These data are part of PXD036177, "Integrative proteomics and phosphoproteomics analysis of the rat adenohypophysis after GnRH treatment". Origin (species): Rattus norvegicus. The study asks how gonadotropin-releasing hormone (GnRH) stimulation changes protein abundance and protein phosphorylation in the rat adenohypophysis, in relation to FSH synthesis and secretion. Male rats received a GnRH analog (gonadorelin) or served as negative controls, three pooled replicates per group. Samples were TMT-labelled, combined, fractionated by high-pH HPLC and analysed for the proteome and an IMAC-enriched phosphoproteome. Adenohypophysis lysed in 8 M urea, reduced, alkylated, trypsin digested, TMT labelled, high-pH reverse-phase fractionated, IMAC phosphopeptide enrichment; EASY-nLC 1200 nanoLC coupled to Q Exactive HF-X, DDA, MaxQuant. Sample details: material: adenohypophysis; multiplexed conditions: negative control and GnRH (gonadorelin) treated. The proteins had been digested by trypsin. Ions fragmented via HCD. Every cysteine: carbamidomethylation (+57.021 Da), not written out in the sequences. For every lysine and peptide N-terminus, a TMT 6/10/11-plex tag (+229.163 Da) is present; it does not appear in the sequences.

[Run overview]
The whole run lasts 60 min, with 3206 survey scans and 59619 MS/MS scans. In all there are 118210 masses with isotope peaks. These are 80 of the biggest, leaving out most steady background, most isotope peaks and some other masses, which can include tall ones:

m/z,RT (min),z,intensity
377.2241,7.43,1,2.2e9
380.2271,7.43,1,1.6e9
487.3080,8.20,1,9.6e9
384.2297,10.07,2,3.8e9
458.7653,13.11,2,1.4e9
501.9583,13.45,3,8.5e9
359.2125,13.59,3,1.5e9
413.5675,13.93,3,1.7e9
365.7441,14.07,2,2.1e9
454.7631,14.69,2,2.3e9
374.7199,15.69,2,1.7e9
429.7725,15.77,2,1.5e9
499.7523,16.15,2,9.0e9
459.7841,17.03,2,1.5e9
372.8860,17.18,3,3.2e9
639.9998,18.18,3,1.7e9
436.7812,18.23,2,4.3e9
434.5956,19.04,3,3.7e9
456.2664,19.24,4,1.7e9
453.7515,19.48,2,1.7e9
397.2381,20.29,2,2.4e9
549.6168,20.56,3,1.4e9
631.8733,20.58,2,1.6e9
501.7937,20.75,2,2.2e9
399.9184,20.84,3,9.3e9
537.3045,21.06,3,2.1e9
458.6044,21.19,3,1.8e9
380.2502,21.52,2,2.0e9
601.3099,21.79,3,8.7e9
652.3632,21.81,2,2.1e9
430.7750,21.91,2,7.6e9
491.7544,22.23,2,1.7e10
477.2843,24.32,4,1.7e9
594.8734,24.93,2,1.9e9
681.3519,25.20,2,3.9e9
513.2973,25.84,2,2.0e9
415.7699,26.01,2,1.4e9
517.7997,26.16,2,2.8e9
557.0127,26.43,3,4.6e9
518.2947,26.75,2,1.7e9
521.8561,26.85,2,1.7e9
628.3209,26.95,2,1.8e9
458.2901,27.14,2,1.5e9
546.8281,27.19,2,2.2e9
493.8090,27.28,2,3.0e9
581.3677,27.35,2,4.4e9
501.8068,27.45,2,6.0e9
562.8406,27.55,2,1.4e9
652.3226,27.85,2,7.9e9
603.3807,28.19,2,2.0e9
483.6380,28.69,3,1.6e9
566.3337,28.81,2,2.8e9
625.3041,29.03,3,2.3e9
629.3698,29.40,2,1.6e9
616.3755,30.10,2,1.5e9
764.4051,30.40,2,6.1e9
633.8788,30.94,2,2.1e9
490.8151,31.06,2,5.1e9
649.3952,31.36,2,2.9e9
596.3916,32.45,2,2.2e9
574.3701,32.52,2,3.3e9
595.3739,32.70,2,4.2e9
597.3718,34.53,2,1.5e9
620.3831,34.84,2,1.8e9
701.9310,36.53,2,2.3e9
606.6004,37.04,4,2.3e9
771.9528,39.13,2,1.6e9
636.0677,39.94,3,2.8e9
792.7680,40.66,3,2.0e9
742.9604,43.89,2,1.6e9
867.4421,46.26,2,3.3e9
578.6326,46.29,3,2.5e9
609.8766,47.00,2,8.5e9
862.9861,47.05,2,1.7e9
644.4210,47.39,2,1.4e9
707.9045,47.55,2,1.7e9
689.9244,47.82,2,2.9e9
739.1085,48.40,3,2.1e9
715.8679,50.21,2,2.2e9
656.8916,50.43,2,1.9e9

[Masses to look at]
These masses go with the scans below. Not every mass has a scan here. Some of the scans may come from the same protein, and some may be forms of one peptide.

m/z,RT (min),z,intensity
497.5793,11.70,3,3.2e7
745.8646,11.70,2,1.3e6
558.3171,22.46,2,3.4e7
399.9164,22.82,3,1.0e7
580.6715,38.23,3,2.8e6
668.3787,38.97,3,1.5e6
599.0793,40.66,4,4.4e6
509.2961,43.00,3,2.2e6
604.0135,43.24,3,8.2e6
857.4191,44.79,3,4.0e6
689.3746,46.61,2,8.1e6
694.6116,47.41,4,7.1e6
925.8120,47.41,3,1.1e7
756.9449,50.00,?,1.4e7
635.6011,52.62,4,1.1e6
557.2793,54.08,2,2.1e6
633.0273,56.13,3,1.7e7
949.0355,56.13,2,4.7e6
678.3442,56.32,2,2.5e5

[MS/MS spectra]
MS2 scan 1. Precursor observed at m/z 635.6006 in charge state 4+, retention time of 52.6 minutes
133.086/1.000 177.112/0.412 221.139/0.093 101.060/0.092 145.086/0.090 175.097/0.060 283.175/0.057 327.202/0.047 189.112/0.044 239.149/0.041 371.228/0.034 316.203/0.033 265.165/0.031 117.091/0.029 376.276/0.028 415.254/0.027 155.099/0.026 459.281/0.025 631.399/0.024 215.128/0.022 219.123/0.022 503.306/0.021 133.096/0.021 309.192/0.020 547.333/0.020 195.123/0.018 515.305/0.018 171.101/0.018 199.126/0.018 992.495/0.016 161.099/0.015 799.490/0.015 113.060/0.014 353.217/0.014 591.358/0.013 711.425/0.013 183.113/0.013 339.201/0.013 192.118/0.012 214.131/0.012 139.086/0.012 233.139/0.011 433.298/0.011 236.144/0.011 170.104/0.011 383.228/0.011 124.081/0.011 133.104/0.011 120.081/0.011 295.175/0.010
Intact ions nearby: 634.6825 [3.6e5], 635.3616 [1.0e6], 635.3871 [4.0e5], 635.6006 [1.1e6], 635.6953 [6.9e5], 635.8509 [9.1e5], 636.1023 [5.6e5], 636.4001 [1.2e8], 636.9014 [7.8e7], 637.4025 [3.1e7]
Peaks accounted for:
120.081	F immonium
376.276	y1+
515.305	b3+
711.425	b5+
ID: VADPVVTFCETVVETSSLK
Reliability: uncertain
From: 116 kDa U5 small nuclear ribonucleoprotein component (Eftud2, F1LM66), if the peptide is right

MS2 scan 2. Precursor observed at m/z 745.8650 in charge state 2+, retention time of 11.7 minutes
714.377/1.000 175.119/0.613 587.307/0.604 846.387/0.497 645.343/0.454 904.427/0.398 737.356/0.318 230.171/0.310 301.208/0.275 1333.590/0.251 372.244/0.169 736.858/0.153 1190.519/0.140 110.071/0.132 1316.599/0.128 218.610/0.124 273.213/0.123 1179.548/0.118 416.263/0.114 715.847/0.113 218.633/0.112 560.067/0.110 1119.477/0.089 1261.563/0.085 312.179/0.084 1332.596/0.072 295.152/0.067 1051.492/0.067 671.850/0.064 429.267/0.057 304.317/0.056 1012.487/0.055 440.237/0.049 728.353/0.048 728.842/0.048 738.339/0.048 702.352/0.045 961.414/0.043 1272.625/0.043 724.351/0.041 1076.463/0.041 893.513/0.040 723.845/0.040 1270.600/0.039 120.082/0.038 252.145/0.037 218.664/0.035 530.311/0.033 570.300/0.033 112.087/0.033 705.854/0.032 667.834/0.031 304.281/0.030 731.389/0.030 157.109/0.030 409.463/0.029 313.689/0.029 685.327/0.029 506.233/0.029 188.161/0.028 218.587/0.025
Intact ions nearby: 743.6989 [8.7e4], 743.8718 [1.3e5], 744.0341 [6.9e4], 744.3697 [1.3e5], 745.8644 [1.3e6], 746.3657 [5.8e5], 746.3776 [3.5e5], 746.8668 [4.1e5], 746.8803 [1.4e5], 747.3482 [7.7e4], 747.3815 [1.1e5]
Peaks accounted for:
110.071	H immonium
112.087	R-NH3 immonium
120.082	F immonium
157.109	y1-H2O+
175.119	y1+
230.171	intact tag
273.213	a1+
295.152	y2-NH3+
301.208	b1+
312.179	y2+
372.244	b2+
429.267	b3+
440.237	y3+
530.311	b4+
587.307	y4+
645.343	b5+
736.858	p-H2O++
737.356	p-NH3++
846.387	y7+
904.427	b8+
961.414	y8+
1051.492	b9+
1119.477	y10+
1179.548	b10+
1190.519	y11+
1316.599	b11+
ID: AAGTDGSDFQHR
Reliability: secure
From: Protein jagunal homolog 1 (Jagn1, Q4KM64)

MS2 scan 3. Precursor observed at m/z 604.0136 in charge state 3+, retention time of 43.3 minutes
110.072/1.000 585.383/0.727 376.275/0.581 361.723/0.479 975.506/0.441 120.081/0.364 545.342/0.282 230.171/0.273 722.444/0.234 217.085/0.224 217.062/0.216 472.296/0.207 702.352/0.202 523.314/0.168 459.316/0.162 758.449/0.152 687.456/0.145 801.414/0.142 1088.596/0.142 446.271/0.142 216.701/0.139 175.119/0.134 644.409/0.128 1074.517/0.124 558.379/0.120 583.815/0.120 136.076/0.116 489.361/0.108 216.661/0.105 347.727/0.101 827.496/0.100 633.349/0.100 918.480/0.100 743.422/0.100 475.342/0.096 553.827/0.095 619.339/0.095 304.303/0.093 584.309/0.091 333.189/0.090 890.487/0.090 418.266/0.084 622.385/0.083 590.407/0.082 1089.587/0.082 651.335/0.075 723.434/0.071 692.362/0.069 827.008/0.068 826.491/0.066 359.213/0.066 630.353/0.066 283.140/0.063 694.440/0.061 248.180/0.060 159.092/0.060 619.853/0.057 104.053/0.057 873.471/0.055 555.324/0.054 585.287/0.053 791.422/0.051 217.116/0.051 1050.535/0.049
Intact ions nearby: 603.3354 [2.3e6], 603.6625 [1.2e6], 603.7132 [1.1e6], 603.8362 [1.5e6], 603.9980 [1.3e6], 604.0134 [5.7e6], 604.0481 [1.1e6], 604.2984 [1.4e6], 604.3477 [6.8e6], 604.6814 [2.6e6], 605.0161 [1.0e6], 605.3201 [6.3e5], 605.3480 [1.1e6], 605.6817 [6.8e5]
Peaks accounted for:
110.072	H immonium
175.119	y1+
230.171	intact tag
333.189	y3+
359.213	b1+
361.723	b4++
418.266	b5++
446.271	y4+
472.296	b2+
545.342	y5+
583.815	b8++
585.383	b3+
633.349	b9++
644.409	y6+
722.444	b4+
758.449	y7+
918.480	y8+
975.506	y9+
1088.596	y10+
ID: ELLHLGCNVVIASR
Reliability: secure
From: Peroxisomal trans-2-enoyl-CoA reductase (Pecr, Q9WVK3)

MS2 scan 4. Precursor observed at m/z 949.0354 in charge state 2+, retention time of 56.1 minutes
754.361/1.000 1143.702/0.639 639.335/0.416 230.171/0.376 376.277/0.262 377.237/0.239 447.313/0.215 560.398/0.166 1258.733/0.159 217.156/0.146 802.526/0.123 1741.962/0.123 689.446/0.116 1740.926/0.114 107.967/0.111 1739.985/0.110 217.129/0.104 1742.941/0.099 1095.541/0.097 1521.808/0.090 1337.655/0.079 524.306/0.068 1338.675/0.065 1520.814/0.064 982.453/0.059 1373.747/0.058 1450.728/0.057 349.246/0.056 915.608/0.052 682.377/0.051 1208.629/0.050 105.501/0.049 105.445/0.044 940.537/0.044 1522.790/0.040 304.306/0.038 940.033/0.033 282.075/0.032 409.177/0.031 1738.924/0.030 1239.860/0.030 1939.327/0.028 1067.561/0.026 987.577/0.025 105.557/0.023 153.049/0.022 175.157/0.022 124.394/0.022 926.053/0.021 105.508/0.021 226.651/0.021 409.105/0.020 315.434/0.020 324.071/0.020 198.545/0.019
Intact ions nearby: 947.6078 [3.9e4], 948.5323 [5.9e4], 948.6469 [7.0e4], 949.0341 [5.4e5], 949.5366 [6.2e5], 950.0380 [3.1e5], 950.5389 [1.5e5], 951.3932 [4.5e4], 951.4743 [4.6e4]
Peaks accounted for:
230.171	intact tag
349.246	a1+
376.277	y1+
377.237	b1+
447.313	y2+
524.306	b2+
560.398	y3+
639.335	b3+
689.446	y4+
754.361	b4+
802.526	y5+
915.608	y6+
940.033	p-H2O++
940.537	p-H2O++ isotope
982.453	b6+
1095.541	b7+
1143.702	y8+
1208.629	b8+
1258.733	y9+
1337.655	b9+
1373.747	y10+
1450.728	b10+
1520.814	y11+
1521.808	b11+
ID: FFDDPMLLELAK
Reliability: secure
From: 116 kDa U5 small nuclear ribonucleoprotein component (Eftud2, F1LM66)

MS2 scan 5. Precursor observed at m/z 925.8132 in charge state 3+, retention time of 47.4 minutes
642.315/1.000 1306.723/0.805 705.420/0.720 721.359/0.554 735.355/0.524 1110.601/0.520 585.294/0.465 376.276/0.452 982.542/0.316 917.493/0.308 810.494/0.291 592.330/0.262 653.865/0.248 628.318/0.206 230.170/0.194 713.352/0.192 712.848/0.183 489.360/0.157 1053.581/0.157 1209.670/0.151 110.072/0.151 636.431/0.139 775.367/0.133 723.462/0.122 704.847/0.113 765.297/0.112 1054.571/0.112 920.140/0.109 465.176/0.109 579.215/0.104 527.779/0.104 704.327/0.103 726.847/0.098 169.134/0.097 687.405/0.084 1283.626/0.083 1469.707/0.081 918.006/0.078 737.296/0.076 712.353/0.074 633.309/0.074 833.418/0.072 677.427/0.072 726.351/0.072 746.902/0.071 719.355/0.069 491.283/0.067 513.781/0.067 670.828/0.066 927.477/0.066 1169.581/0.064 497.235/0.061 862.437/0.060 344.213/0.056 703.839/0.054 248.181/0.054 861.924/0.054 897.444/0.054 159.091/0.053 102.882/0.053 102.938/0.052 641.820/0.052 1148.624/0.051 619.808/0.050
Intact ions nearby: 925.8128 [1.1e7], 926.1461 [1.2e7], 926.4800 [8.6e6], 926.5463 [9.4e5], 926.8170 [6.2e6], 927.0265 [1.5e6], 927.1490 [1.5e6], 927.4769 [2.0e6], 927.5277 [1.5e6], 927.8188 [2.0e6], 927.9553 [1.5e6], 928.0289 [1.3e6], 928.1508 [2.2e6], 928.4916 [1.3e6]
Peaks accounted for:
110.072	H immonium
159.091	W immonium
230.170	intact tag
344.213	b1+
376.276	y1+
465.176	int. PDHD
489.360	y2+
491.283	b2+
497.235	int. PVGAGD
527.779	b7++
579.215	int. PDHDN
585.294	b8++
592.330	b3+
633.309	b9-H2O++
636.431	y3+
642.315	b9++
653.865	y11++
687.405	b4-H2O+
705.420	b4+
723.462	y4+
726.351	b10-H2O++
726.847	b10-NH3++
735.355	b10++
746.902	y12++
765.297	int. PDHDNW
775.367	b11-NH3++
810.494	y5+
833.418	b12++
861.924	b13++
897.444	b14++
917.493	b6+
920.140	p-NH3+++
982.542	y7+
1053.581	y8+
1110.601	y9+
1169.581	b8+
1209.670	y10+
1283.626	b9+
1306.723	y11+
1469.707	b10+
ID: NFTIPDHDNWPVGAGDSSFIK
Reliability: secure
From: Peroxisomal trans-2-enoyl-CoA reductase (Pecr, Q9WVK3)

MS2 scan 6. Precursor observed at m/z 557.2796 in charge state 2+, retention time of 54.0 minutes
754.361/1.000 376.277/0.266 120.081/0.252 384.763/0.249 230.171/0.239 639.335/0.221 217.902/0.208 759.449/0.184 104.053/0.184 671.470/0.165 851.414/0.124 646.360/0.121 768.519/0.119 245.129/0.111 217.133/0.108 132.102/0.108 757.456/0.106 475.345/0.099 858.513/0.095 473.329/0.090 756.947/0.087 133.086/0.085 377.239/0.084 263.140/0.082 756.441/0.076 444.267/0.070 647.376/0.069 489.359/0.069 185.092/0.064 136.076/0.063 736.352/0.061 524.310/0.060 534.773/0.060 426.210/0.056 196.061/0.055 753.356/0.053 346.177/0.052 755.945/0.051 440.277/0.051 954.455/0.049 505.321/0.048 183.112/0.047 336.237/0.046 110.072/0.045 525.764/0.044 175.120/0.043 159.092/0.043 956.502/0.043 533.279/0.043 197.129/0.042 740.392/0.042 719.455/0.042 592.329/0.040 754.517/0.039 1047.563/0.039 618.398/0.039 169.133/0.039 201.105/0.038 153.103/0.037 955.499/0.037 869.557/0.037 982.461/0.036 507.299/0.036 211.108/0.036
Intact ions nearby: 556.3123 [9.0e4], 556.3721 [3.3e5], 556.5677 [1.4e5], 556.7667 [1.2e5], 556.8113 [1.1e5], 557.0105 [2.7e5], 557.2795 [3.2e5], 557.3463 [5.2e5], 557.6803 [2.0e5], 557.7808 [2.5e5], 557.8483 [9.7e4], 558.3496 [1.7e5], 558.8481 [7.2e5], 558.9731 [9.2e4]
Against scan 4, this peptide measures about 783.51 Da lighter. The peaks in common include scan 4's b1+, b2+, b3+, b4+ and b6+.
Peaks accounted for:
104.053	M immonium
120.081	F immonium
132.102	y1+
230.171	intact tag
263.140	y2+
377.239	b1+
524.310	b2+
639.335	b3+
736.352	b4-H2O+
754.361	b4+
851.414	b5+
954.455	a6+
982.461	b6+
ID: FFDDPML
Reliability: secure
From: 116 kDa U5 small nuclear ribonucleoprotein component (Eftud2, F1LM66)

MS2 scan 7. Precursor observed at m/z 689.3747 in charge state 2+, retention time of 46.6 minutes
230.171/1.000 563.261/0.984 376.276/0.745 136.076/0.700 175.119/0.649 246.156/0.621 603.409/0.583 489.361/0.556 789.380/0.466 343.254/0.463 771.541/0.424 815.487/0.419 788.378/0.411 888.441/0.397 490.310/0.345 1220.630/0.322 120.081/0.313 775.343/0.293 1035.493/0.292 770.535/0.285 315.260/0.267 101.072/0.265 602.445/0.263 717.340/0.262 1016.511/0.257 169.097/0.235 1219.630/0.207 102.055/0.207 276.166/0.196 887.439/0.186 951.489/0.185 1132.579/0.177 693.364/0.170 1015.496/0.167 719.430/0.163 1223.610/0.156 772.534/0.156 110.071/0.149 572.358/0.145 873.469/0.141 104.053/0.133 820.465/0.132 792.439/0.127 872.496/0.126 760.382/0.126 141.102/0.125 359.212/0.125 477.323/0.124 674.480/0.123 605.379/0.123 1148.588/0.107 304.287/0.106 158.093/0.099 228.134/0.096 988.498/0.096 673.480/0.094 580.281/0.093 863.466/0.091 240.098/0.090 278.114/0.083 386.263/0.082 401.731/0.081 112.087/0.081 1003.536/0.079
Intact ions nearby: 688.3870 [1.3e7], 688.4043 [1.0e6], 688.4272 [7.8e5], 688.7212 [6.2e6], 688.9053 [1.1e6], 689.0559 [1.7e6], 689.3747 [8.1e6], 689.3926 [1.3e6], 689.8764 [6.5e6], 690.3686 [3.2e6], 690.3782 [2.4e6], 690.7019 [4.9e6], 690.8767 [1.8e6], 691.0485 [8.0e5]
Peaks accounted for:
102.055	E immonium
104.053	M immonium
112.087	R-NH3 immonium
120.081	F immonium
158.093	y1-NH3+
175.119	y1+
230.171	intact tag
246.156	y2+
315.260	a1+
343.254	b1+
563.261	y5+
603.409	b3+
775.343	y7+
815.487	b5+
1035.493	y9+
ID: LFLPDGMEAR
Reliability: secure
From: Sarcolemmal membrane-associated protein (Slmap, P0C219)
Likely interfering peptide: EWGDAVQYNPAIIK, charge 3, m/z 688.05; its peaks: y1+ 376.276, y2+ 489.361, y3+ 602.445, y4+ 673.480, b4+ 717.340, y5+ 770.535, b5+ 788.378

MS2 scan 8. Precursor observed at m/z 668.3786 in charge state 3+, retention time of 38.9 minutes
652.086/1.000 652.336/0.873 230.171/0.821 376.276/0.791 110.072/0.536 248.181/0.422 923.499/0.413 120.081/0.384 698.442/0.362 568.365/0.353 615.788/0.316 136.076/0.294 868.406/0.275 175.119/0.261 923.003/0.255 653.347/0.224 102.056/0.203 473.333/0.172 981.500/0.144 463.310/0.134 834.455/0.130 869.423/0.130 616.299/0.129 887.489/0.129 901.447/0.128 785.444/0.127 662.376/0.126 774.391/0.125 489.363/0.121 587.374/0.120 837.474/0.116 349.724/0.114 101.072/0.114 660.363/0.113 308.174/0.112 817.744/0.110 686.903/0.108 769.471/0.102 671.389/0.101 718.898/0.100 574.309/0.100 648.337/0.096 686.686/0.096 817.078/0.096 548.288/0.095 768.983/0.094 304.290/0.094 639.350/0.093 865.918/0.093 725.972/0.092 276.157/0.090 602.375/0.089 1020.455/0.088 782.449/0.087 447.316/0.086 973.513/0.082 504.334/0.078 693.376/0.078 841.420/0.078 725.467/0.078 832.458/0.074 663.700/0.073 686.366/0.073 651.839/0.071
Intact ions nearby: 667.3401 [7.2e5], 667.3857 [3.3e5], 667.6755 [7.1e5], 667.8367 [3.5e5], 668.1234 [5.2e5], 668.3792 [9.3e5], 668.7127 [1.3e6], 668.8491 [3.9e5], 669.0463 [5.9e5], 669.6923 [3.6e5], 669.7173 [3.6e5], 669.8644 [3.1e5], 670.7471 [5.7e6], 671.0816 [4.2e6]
Peaks accounted for:
101.072	Q immonium
102.056	E immonium
120.081	F immonium
230.171	intact tag
349.724	y4++
376.276	y1+
504.334	y2+
568.365	y8++
652.336	b4+
653.347	b10++
662.376	p-H2O+++
698.442	y4+
868.406	b6+
981.500	b7+
ID: GSMFSELPARPPQK
Reliability: probable
From: Complement component C1q receptor (Cd93, Q9ET61)

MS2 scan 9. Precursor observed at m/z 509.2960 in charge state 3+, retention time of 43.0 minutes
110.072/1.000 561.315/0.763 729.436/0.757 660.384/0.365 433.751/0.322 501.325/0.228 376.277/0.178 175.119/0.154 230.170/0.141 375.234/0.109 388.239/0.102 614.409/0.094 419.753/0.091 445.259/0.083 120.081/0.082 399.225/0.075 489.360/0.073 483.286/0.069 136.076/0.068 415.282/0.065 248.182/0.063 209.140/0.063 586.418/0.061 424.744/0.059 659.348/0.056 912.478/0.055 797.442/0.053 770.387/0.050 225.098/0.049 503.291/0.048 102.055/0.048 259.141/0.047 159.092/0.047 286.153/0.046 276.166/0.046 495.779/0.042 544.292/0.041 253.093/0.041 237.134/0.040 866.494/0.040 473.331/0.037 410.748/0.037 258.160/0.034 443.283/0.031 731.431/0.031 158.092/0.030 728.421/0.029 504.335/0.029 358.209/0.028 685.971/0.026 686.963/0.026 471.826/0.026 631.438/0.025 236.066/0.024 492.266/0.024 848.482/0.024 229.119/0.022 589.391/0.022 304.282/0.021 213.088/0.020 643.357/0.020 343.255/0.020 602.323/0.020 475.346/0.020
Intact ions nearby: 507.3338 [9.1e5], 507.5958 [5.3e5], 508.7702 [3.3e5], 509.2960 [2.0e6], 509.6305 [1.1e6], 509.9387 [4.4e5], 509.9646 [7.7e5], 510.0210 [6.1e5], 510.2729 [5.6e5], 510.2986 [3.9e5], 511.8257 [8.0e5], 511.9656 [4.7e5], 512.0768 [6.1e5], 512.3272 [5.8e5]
Peaks accounted for:
110.072	H immonium
158.092	y1-NH3+
159.092	W immonium
175.119	y1+
209.140	int. HV-CO
225.098	int. DH-CO
229.119	int. LD
230.170	intact tag
237.134	int. HV
253.093	int. DH
258.160	int. VW-CO
259.141	y2-NH3+
276.166	y2+
286.153	int. VW
358.209	y3-NH3+
375.234	y3+
388.239	b2+
399.225	y6++
424.744	b6-H2O++
433.751	b6++
473.331	a3+
483.286	b7++
501.325	b3+
503.291	p-H2O+++
544.292	y4-NH3+
561.315	y4+
614.409	b4+
643.357	y5-NH3+
660.384	y5+
729.436	b5+
797.442	y6+
848.482	b6-H2O+
866.494	b6+
912.478	y7+
ID: SALLDHVWVTR
Reliability: secure
From: PPFIA binding protein 2 (Ppfibp2, A0A8I5ZVX1)

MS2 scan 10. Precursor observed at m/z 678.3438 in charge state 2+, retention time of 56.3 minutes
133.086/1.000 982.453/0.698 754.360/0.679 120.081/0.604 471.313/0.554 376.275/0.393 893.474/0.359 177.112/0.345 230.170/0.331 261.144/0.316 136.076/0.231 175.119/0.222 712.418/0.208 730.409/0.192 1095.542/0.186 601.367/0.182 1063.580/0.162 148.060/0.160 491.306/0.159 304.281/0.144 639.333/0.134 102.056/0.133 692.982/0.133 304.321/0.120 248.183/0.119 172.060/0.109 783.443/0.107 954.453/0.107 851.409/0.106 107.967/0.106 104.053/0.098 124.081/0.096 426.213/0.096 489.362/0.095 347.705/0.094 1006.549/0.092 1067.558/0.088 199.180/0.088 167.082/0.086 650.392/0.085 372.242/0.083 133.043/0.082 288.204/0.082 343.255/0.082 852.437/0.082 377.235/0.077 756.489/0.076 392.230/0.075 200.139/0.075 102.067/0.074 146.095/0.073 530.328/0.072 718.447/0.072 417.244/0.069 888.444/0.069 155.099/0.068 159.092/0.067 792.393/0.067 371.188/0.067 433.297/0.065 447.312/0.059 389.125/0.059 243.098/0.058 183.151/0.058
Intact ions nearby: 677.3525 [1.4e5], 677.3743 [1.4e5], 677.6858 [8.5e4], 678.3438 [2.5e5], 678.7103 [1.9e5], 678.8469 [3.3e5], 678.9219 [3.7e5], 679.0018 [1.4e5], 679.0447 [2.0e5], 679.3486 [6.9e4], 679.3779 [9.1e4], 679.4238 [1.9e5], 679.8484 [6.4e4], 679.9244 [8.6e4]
Compared with scan 6, the neutral mass is about 242.13 Da heavier. The peaks in common include scan 6's b1+, b3+, b4+, b5+ and b6+.
Peaks accounted for:
102.056	E immonium
104.053	M immonium
120.081	F immonium
148.060	y1+
230.170	intact tag
261.144	y2+
377.235	b1+
639.333	b3+
754.360	b4+
851.409	b5+
954.453	a6+
982.453	b6+
1095.542	b7+
ID: FFDDPMLLE
Reliability: secure
From: 116 kDa U5 small nuclear ribonucleoprotein component (Eftud2, F1LM66)

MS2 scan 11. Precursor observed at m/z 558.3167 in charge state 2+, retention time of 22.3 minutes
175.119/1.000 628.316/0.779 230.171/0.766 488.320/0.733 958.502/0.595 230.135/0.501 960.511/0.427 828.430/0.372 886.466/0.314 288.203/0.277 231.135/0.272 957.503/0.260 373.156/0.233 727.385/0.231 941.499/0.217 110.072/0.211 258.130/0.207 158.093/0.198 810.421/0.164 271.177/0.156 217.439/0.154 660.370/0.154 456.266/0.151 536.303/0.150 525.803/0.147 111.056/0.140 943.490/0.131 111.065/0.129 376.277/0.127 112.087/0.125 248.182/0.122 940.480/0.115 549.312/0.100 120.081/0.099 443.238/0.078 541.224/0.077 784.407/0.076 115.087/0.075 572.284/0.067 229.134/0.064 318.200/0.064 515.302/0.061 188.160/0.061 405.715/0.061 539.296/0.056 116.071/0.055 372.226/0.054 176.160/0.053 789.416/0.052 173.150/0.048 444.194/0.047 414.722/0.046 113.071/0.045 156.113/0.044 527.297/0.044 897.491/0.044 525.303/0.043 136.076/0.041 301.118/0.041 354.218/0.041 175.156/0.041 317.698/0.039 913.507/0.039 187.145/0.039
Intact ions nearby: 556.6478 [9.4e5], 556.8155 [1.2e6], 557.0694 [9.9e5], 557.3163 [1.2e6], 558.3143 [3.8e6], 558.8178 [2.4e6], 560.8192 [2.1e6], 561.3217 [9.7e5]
Peaks accounted for: none made
ID: no peptide assigned

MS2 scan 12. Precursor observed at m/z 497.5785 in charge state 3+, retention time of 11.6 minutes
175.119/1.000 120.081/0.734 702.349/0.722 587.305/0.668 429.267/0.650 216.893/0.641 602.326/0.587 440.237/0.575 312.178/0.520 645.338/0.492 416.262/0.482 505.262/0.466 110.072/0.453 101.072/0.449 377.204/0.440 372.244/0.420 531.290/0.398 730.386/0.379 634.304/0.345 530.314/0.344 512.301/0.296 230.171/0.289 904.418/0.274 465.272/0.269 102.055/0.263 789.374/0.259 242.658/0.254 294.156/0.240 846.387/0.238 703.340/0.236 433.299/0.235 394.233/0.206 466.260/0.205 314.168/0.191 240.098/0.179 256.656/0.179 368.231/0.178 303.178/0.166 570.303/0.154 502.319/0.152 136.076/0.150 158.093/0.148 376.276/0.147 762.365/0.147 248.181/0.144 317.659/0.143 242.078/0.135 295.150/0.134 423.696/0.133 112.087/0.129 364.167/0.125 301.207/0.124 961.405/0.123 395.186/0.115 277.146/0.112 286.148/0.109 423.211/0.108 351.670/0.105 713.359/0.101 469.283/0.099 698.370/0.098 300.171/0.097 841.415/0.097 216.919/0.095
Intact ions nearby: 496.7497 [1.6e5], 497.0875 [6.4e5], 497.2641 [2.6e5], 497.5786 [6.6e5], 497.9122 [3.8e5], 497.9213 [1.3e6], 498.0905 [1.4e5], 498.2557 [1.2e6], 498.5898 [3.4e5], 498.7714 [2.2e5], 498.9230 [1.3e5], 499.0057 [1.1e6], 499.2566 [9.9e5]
The same neutral mass as scan 2, in a different charge state and at about the same time. Recurring here: that scan's b5+, b8+, y1+, y2+, y3+, y4+, y7+ and y8+.
Peaks accounted for:
101.072	Q immonium
110.072	H immonium
112.087	R-NH3 immonium
120.081	F immonium
158.093	y1-NH3+
175.119	y1+
230.171	intact tag
294.156	y4++
295.150	y2-NH3+
301.207	b1+
312.178	y2+
351.670	y5++
372.244	b2+
395.186	y6++
423.211	y3-NH3+
423.696	y7++
429.267	b3+
440.237	y3+
502.319	a4+
512.301	b4-H2O+
530.314	b4+
587.305	y4+
645.338	b5+
846.387	y7+
904.418	b8+
961.405	y8+
ID: AAGTDGSDFQHR
Reliability: secure
From: Protein jagunal homolog 1 (Jagn1, Q4KM64)

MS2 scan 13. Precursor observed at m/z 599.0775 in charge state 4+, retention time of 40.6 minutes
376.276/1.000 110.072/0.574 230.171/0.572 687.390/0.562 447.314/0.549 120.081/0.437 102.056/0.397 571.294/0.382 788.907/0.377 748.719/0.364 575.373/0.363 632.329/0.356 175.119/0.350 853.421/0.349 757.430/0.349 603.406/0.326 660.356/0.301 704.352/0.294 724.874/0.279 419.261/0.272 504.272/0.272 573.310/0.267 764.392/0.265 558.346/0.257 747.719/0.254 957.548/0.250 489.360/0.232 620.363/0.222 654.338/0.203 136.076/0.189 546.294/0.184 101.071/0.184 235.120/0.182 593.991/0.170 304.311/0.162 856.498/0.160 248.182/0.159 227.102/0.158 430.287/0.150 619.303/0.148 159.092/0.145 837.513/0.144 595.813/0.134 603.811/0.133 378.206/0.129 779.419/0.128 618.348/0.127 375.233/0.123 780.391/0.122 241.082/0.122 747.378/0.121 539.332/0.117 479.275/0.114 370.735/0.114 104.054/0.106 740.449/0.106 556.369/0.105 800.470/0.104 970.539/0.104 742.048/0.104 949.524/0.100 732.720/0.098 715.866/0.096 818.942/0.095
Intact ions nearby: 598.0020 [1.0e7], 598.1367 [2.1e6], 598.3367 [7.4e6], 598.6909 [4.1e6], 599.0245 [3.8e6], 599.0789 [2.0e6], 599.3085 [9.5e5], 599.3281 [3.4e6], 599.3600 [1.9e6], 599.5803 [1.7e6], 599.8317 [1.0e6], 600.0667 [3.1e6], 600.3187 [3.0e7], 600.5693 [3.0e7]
Peaks accounted for:
101.071	Q immonium
102.056	E immonium
104.054	M immonium
230.171	intact tag
376.276	y1+
430.287	a2+
447.314	y2+
558.346	y3-NH3+
573.310	b3+
575.373	y3+
660.356	b7++
704.352	b4+
715.866	b8-H2O++
724.874	b8++
780.391	b9-NH3++
788.907	b9++
800.470	y5-NH3+
853.421	b10++
ID: IDDMEEKEQELQAK
Reliability: secure
From: Sarcolemmal membrane-associated protein (Slmap, P0C219)
Likely interfering peptide: IELGDVTPHNIK, charge 3, m/z 598.69; its peaks: y2+ 489.360, y3+ 603.406, b5+ 757.430, y5+ 837.513, b6+ 856.498, b7+ 957.548

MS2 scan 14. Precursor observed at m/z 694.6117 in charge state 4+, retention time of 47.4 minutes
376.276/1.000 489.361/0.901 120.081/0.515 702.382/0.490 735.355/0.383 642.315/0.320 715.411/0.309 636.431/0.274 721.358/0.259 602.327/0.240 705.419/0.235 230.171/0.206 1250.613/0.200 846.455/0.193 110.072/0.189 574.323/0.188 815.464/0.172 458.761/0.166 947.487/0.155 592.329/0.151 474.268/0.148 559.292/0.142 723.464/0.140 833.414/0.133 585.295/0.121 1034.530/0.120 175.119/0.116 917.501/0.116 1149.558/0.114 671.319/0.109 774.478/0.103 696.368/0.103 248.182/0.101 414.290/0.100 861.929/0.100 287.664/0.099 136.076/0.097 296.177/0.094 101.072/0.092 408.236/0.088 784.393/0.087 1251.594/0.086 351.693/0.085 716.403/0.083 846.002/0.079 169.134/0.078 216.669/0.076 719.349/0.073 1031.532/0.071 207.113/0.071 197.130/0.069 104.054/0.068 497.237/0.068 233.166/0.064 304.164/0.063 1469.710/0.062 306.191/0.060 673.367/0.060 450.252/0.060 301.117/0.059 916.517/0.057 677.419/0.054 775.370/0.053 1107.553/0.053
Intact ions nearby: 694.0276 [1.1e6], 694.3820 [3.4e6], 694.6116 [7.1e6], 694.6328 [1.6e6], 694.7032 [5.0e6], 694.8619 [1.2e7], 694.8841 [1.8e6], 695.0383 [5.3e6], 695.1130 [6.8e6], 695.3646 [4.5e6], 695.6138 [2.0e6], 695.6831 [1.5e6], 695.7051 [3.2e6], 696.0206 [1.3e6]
The same neutral mass as scan 5, at another charge and at about the same time. Shared peaks include that scan's b10+, b10++, b12++, b13++, y1+, y2+, y3+ and y4+.
Peaks accounted for:
110.072	H immonium
120.081	F immonium
169.134	int. PV-CO
197.130	int. PV
230.171	intact tag
301.117	int. GAGD
376.276	y1+
489.361	y2+
497.237	int. PVGAGD
574.323	b3-H2O+
585.295	b8++
592.329	b3+
636.431	y3+
642.315	b9++
677.419	a4+
705.419	b4+
723.464	y4+
735.355	b10++
775.370	b11-NH3++
833.414	b12++
861.929	b13++
917.501	b6+
1469.710	b10+
ID: NFTIPDHDNWPVGAGDSSFIK
Reliability: secure
From: Peroxisomal trans-2-enoyl-CoA reductase (Pecr, Q9WVK3)

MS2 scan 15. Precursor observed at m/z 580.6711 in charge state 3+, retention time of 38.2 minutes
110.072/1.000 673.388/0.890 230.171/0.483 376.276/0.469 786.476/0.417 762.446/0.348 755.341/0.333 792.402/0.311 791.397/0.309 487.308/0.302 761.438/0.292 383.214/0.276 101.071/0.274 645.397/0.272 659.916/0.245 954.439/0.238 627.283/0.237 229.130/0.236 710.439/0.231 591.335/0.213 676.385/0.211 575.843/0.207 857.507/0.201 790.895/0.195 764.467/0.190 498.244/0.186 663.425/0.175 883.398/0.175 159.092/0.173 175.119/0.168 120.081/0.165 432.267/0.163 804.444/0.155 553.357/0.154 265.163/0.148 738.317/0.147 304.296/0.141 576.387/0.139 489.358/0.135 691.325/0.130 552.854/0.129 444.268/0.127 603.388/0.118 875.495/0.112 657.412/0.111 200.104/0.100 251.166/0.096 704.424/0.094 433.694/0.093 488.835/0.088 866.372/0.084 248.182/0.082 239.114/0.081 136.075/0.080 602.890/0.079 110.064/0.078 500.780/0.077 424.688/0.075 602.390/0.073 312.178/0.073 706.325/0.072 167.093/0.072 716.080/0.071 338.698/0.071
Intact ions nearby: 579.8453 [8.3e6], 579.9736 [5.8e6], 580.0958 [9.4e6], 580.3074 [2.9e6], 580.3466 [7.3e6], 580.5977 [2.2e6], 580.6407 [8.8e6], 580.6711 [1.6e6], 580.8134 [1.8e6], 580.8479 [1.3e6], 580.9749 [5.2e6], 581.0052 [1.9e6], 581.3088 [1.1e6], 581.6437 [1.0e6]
Peaks accounted for:
101.071	Q immonium
120.081	F immonium
230.171	intact tag
376.276	y1+
432.267	b2+
489.358	y2+
576.387	y3+
663.425	y4+
676.385	b4+
764.467	y5+
804.444	b5+
875.495	b6+
ID: TTPFQATTSSLK
Reliability: probable
From: Complement component C1q receptor (Cd93, Q9ET61)

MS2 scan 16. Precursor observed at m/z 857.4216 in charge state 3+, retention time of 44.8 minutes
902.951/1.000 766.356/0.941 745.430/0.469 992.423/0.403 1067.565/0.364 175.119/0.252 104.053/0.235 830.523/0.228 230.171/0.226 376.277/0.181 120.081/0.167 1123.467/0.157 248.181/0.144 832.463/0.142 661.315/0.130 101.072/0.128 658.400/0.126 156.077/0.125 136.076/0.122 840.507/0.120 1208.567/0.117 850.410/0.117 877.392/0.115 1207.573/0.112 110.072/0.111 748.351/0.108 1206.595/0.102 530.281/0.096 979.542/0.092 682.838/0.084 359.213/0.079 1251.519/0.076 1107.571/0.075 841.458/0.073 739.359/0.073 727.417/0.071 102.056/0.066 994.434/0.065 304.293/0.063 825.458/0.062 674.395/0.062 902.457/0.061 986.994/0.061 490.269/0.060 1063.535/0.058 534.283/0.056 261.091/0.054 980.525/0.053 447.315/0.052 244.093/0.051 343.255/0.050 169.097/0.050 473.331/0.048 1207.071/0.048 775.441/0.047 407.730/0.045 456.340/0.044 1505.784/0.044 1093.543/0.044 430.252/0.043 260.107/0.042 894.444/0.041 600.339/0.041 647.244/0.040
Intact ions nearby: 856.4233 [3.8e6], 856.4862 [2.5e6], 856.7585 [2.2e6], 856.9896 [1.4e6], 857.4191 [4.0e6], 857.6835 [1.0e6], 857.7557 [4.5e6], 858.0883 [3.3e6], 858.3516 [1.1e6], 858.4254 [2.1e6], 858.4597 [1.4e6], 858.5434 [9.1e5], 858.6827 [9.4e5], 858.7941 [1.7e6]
Peaks accounted for:
101.072	Q immonium
102.056	E immonium
104.053	M immonium
120.081	F immonium
136.076	Y immonium
169.097	int. PA
175.119	y1+
230.171	intact tag
244.093	int. QD
261.091	int. ME
359.213	b1+
430.252	b2+
682.838	y11++
739.359	b11++
748.351	y6-H2O+
766.356	y6+
850.410	b6+
894.444	b14-NH3++
902.951	b14++
986.994	b16++
1093.543	y9+
1206.595	b9+
1208.567	y10+
ID: EAFGSELQDRDVLDPAYMER
Reliability: probable
From: Nondiscriminating glutamyl-tRNA synthetase EARS2, mitochondrial (Ears2, M0RAI4)

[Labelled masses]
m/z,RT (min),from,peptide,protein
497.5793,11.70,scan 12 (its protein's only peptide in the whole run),AAGTDGSDFQHR,Jagn1 (rests on one peptide)
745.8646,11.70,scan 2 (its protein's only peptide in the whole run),AAGTDGSDFQHR,Jagn1 (rests on one peptide)
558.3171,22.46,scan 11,unassigned,-
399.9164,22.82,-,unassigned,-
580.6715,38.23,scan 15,TTPFQATTSSLK,Cd93
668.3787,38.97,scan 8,GSMFSELPARPPQK,Cd93
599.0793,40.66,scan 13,IDDMEEKEQELQAK,Slmap
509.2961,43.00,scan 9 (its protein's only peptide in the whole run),SALLDHVWVTR,Ppfibp2 (rests on one peptide)
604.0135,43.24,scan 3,ELLHLGCNVVIASR,Pecr
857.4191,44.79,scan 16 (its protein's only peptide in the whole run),EAFGSELQDRDVLDPAYMER,Ears2 (rests on one peptide)
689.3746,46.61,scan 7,LFLPDGMEAR,Slmap
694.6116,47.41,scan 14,NFTIPDHDNWPVGAGDSSFIK,Pecr
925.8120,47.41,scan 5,NFTIPDHDNWPVGAGDSSFIK,Pecr
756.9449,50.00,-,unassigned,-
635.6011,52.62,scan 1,VADPVVTFCETVVETSSLK (uncertain),"Eftud2, if the peptide is right"
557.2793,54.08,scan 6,FFDDPML,Eftud2
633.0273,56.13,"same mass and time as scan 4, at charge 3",FFDDPMLLELAK,Eftud2
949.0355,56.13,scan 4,FFDDPMLLELAK,Eftud2
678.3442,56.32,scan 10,FFDDPMLLE,Eftud2

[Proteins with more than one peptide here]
- Scans 3, 5 and 14: 2 peptides of Peroxisomal trans-2-enoyl-CoA reductase (Pecr, Q9WVK3). These scans cover residues 37-50 and 271-291 of its 303 residues.
- Scans 4, 6 and 10: 3 peptides of 116 kDa U5 small nuclear ribonucleoprotein component (Eftud2, F1LM66). These scans cover residues 949-960 of its 969 residues. Scan 1 may belong here too.
- Scans 7 and 13: 2 peptides of Sarcolemmal membrane-associated protein (Slmap, P0C219). These scans cover residues 128-137 and 348-361 of its 858 residues.
- Scans 8 and 15: 2 peptides of Complement component C1q receptor (Cd93, Q9ET61). These scans cover residues 201-212 and 464-477 of its 643 residues.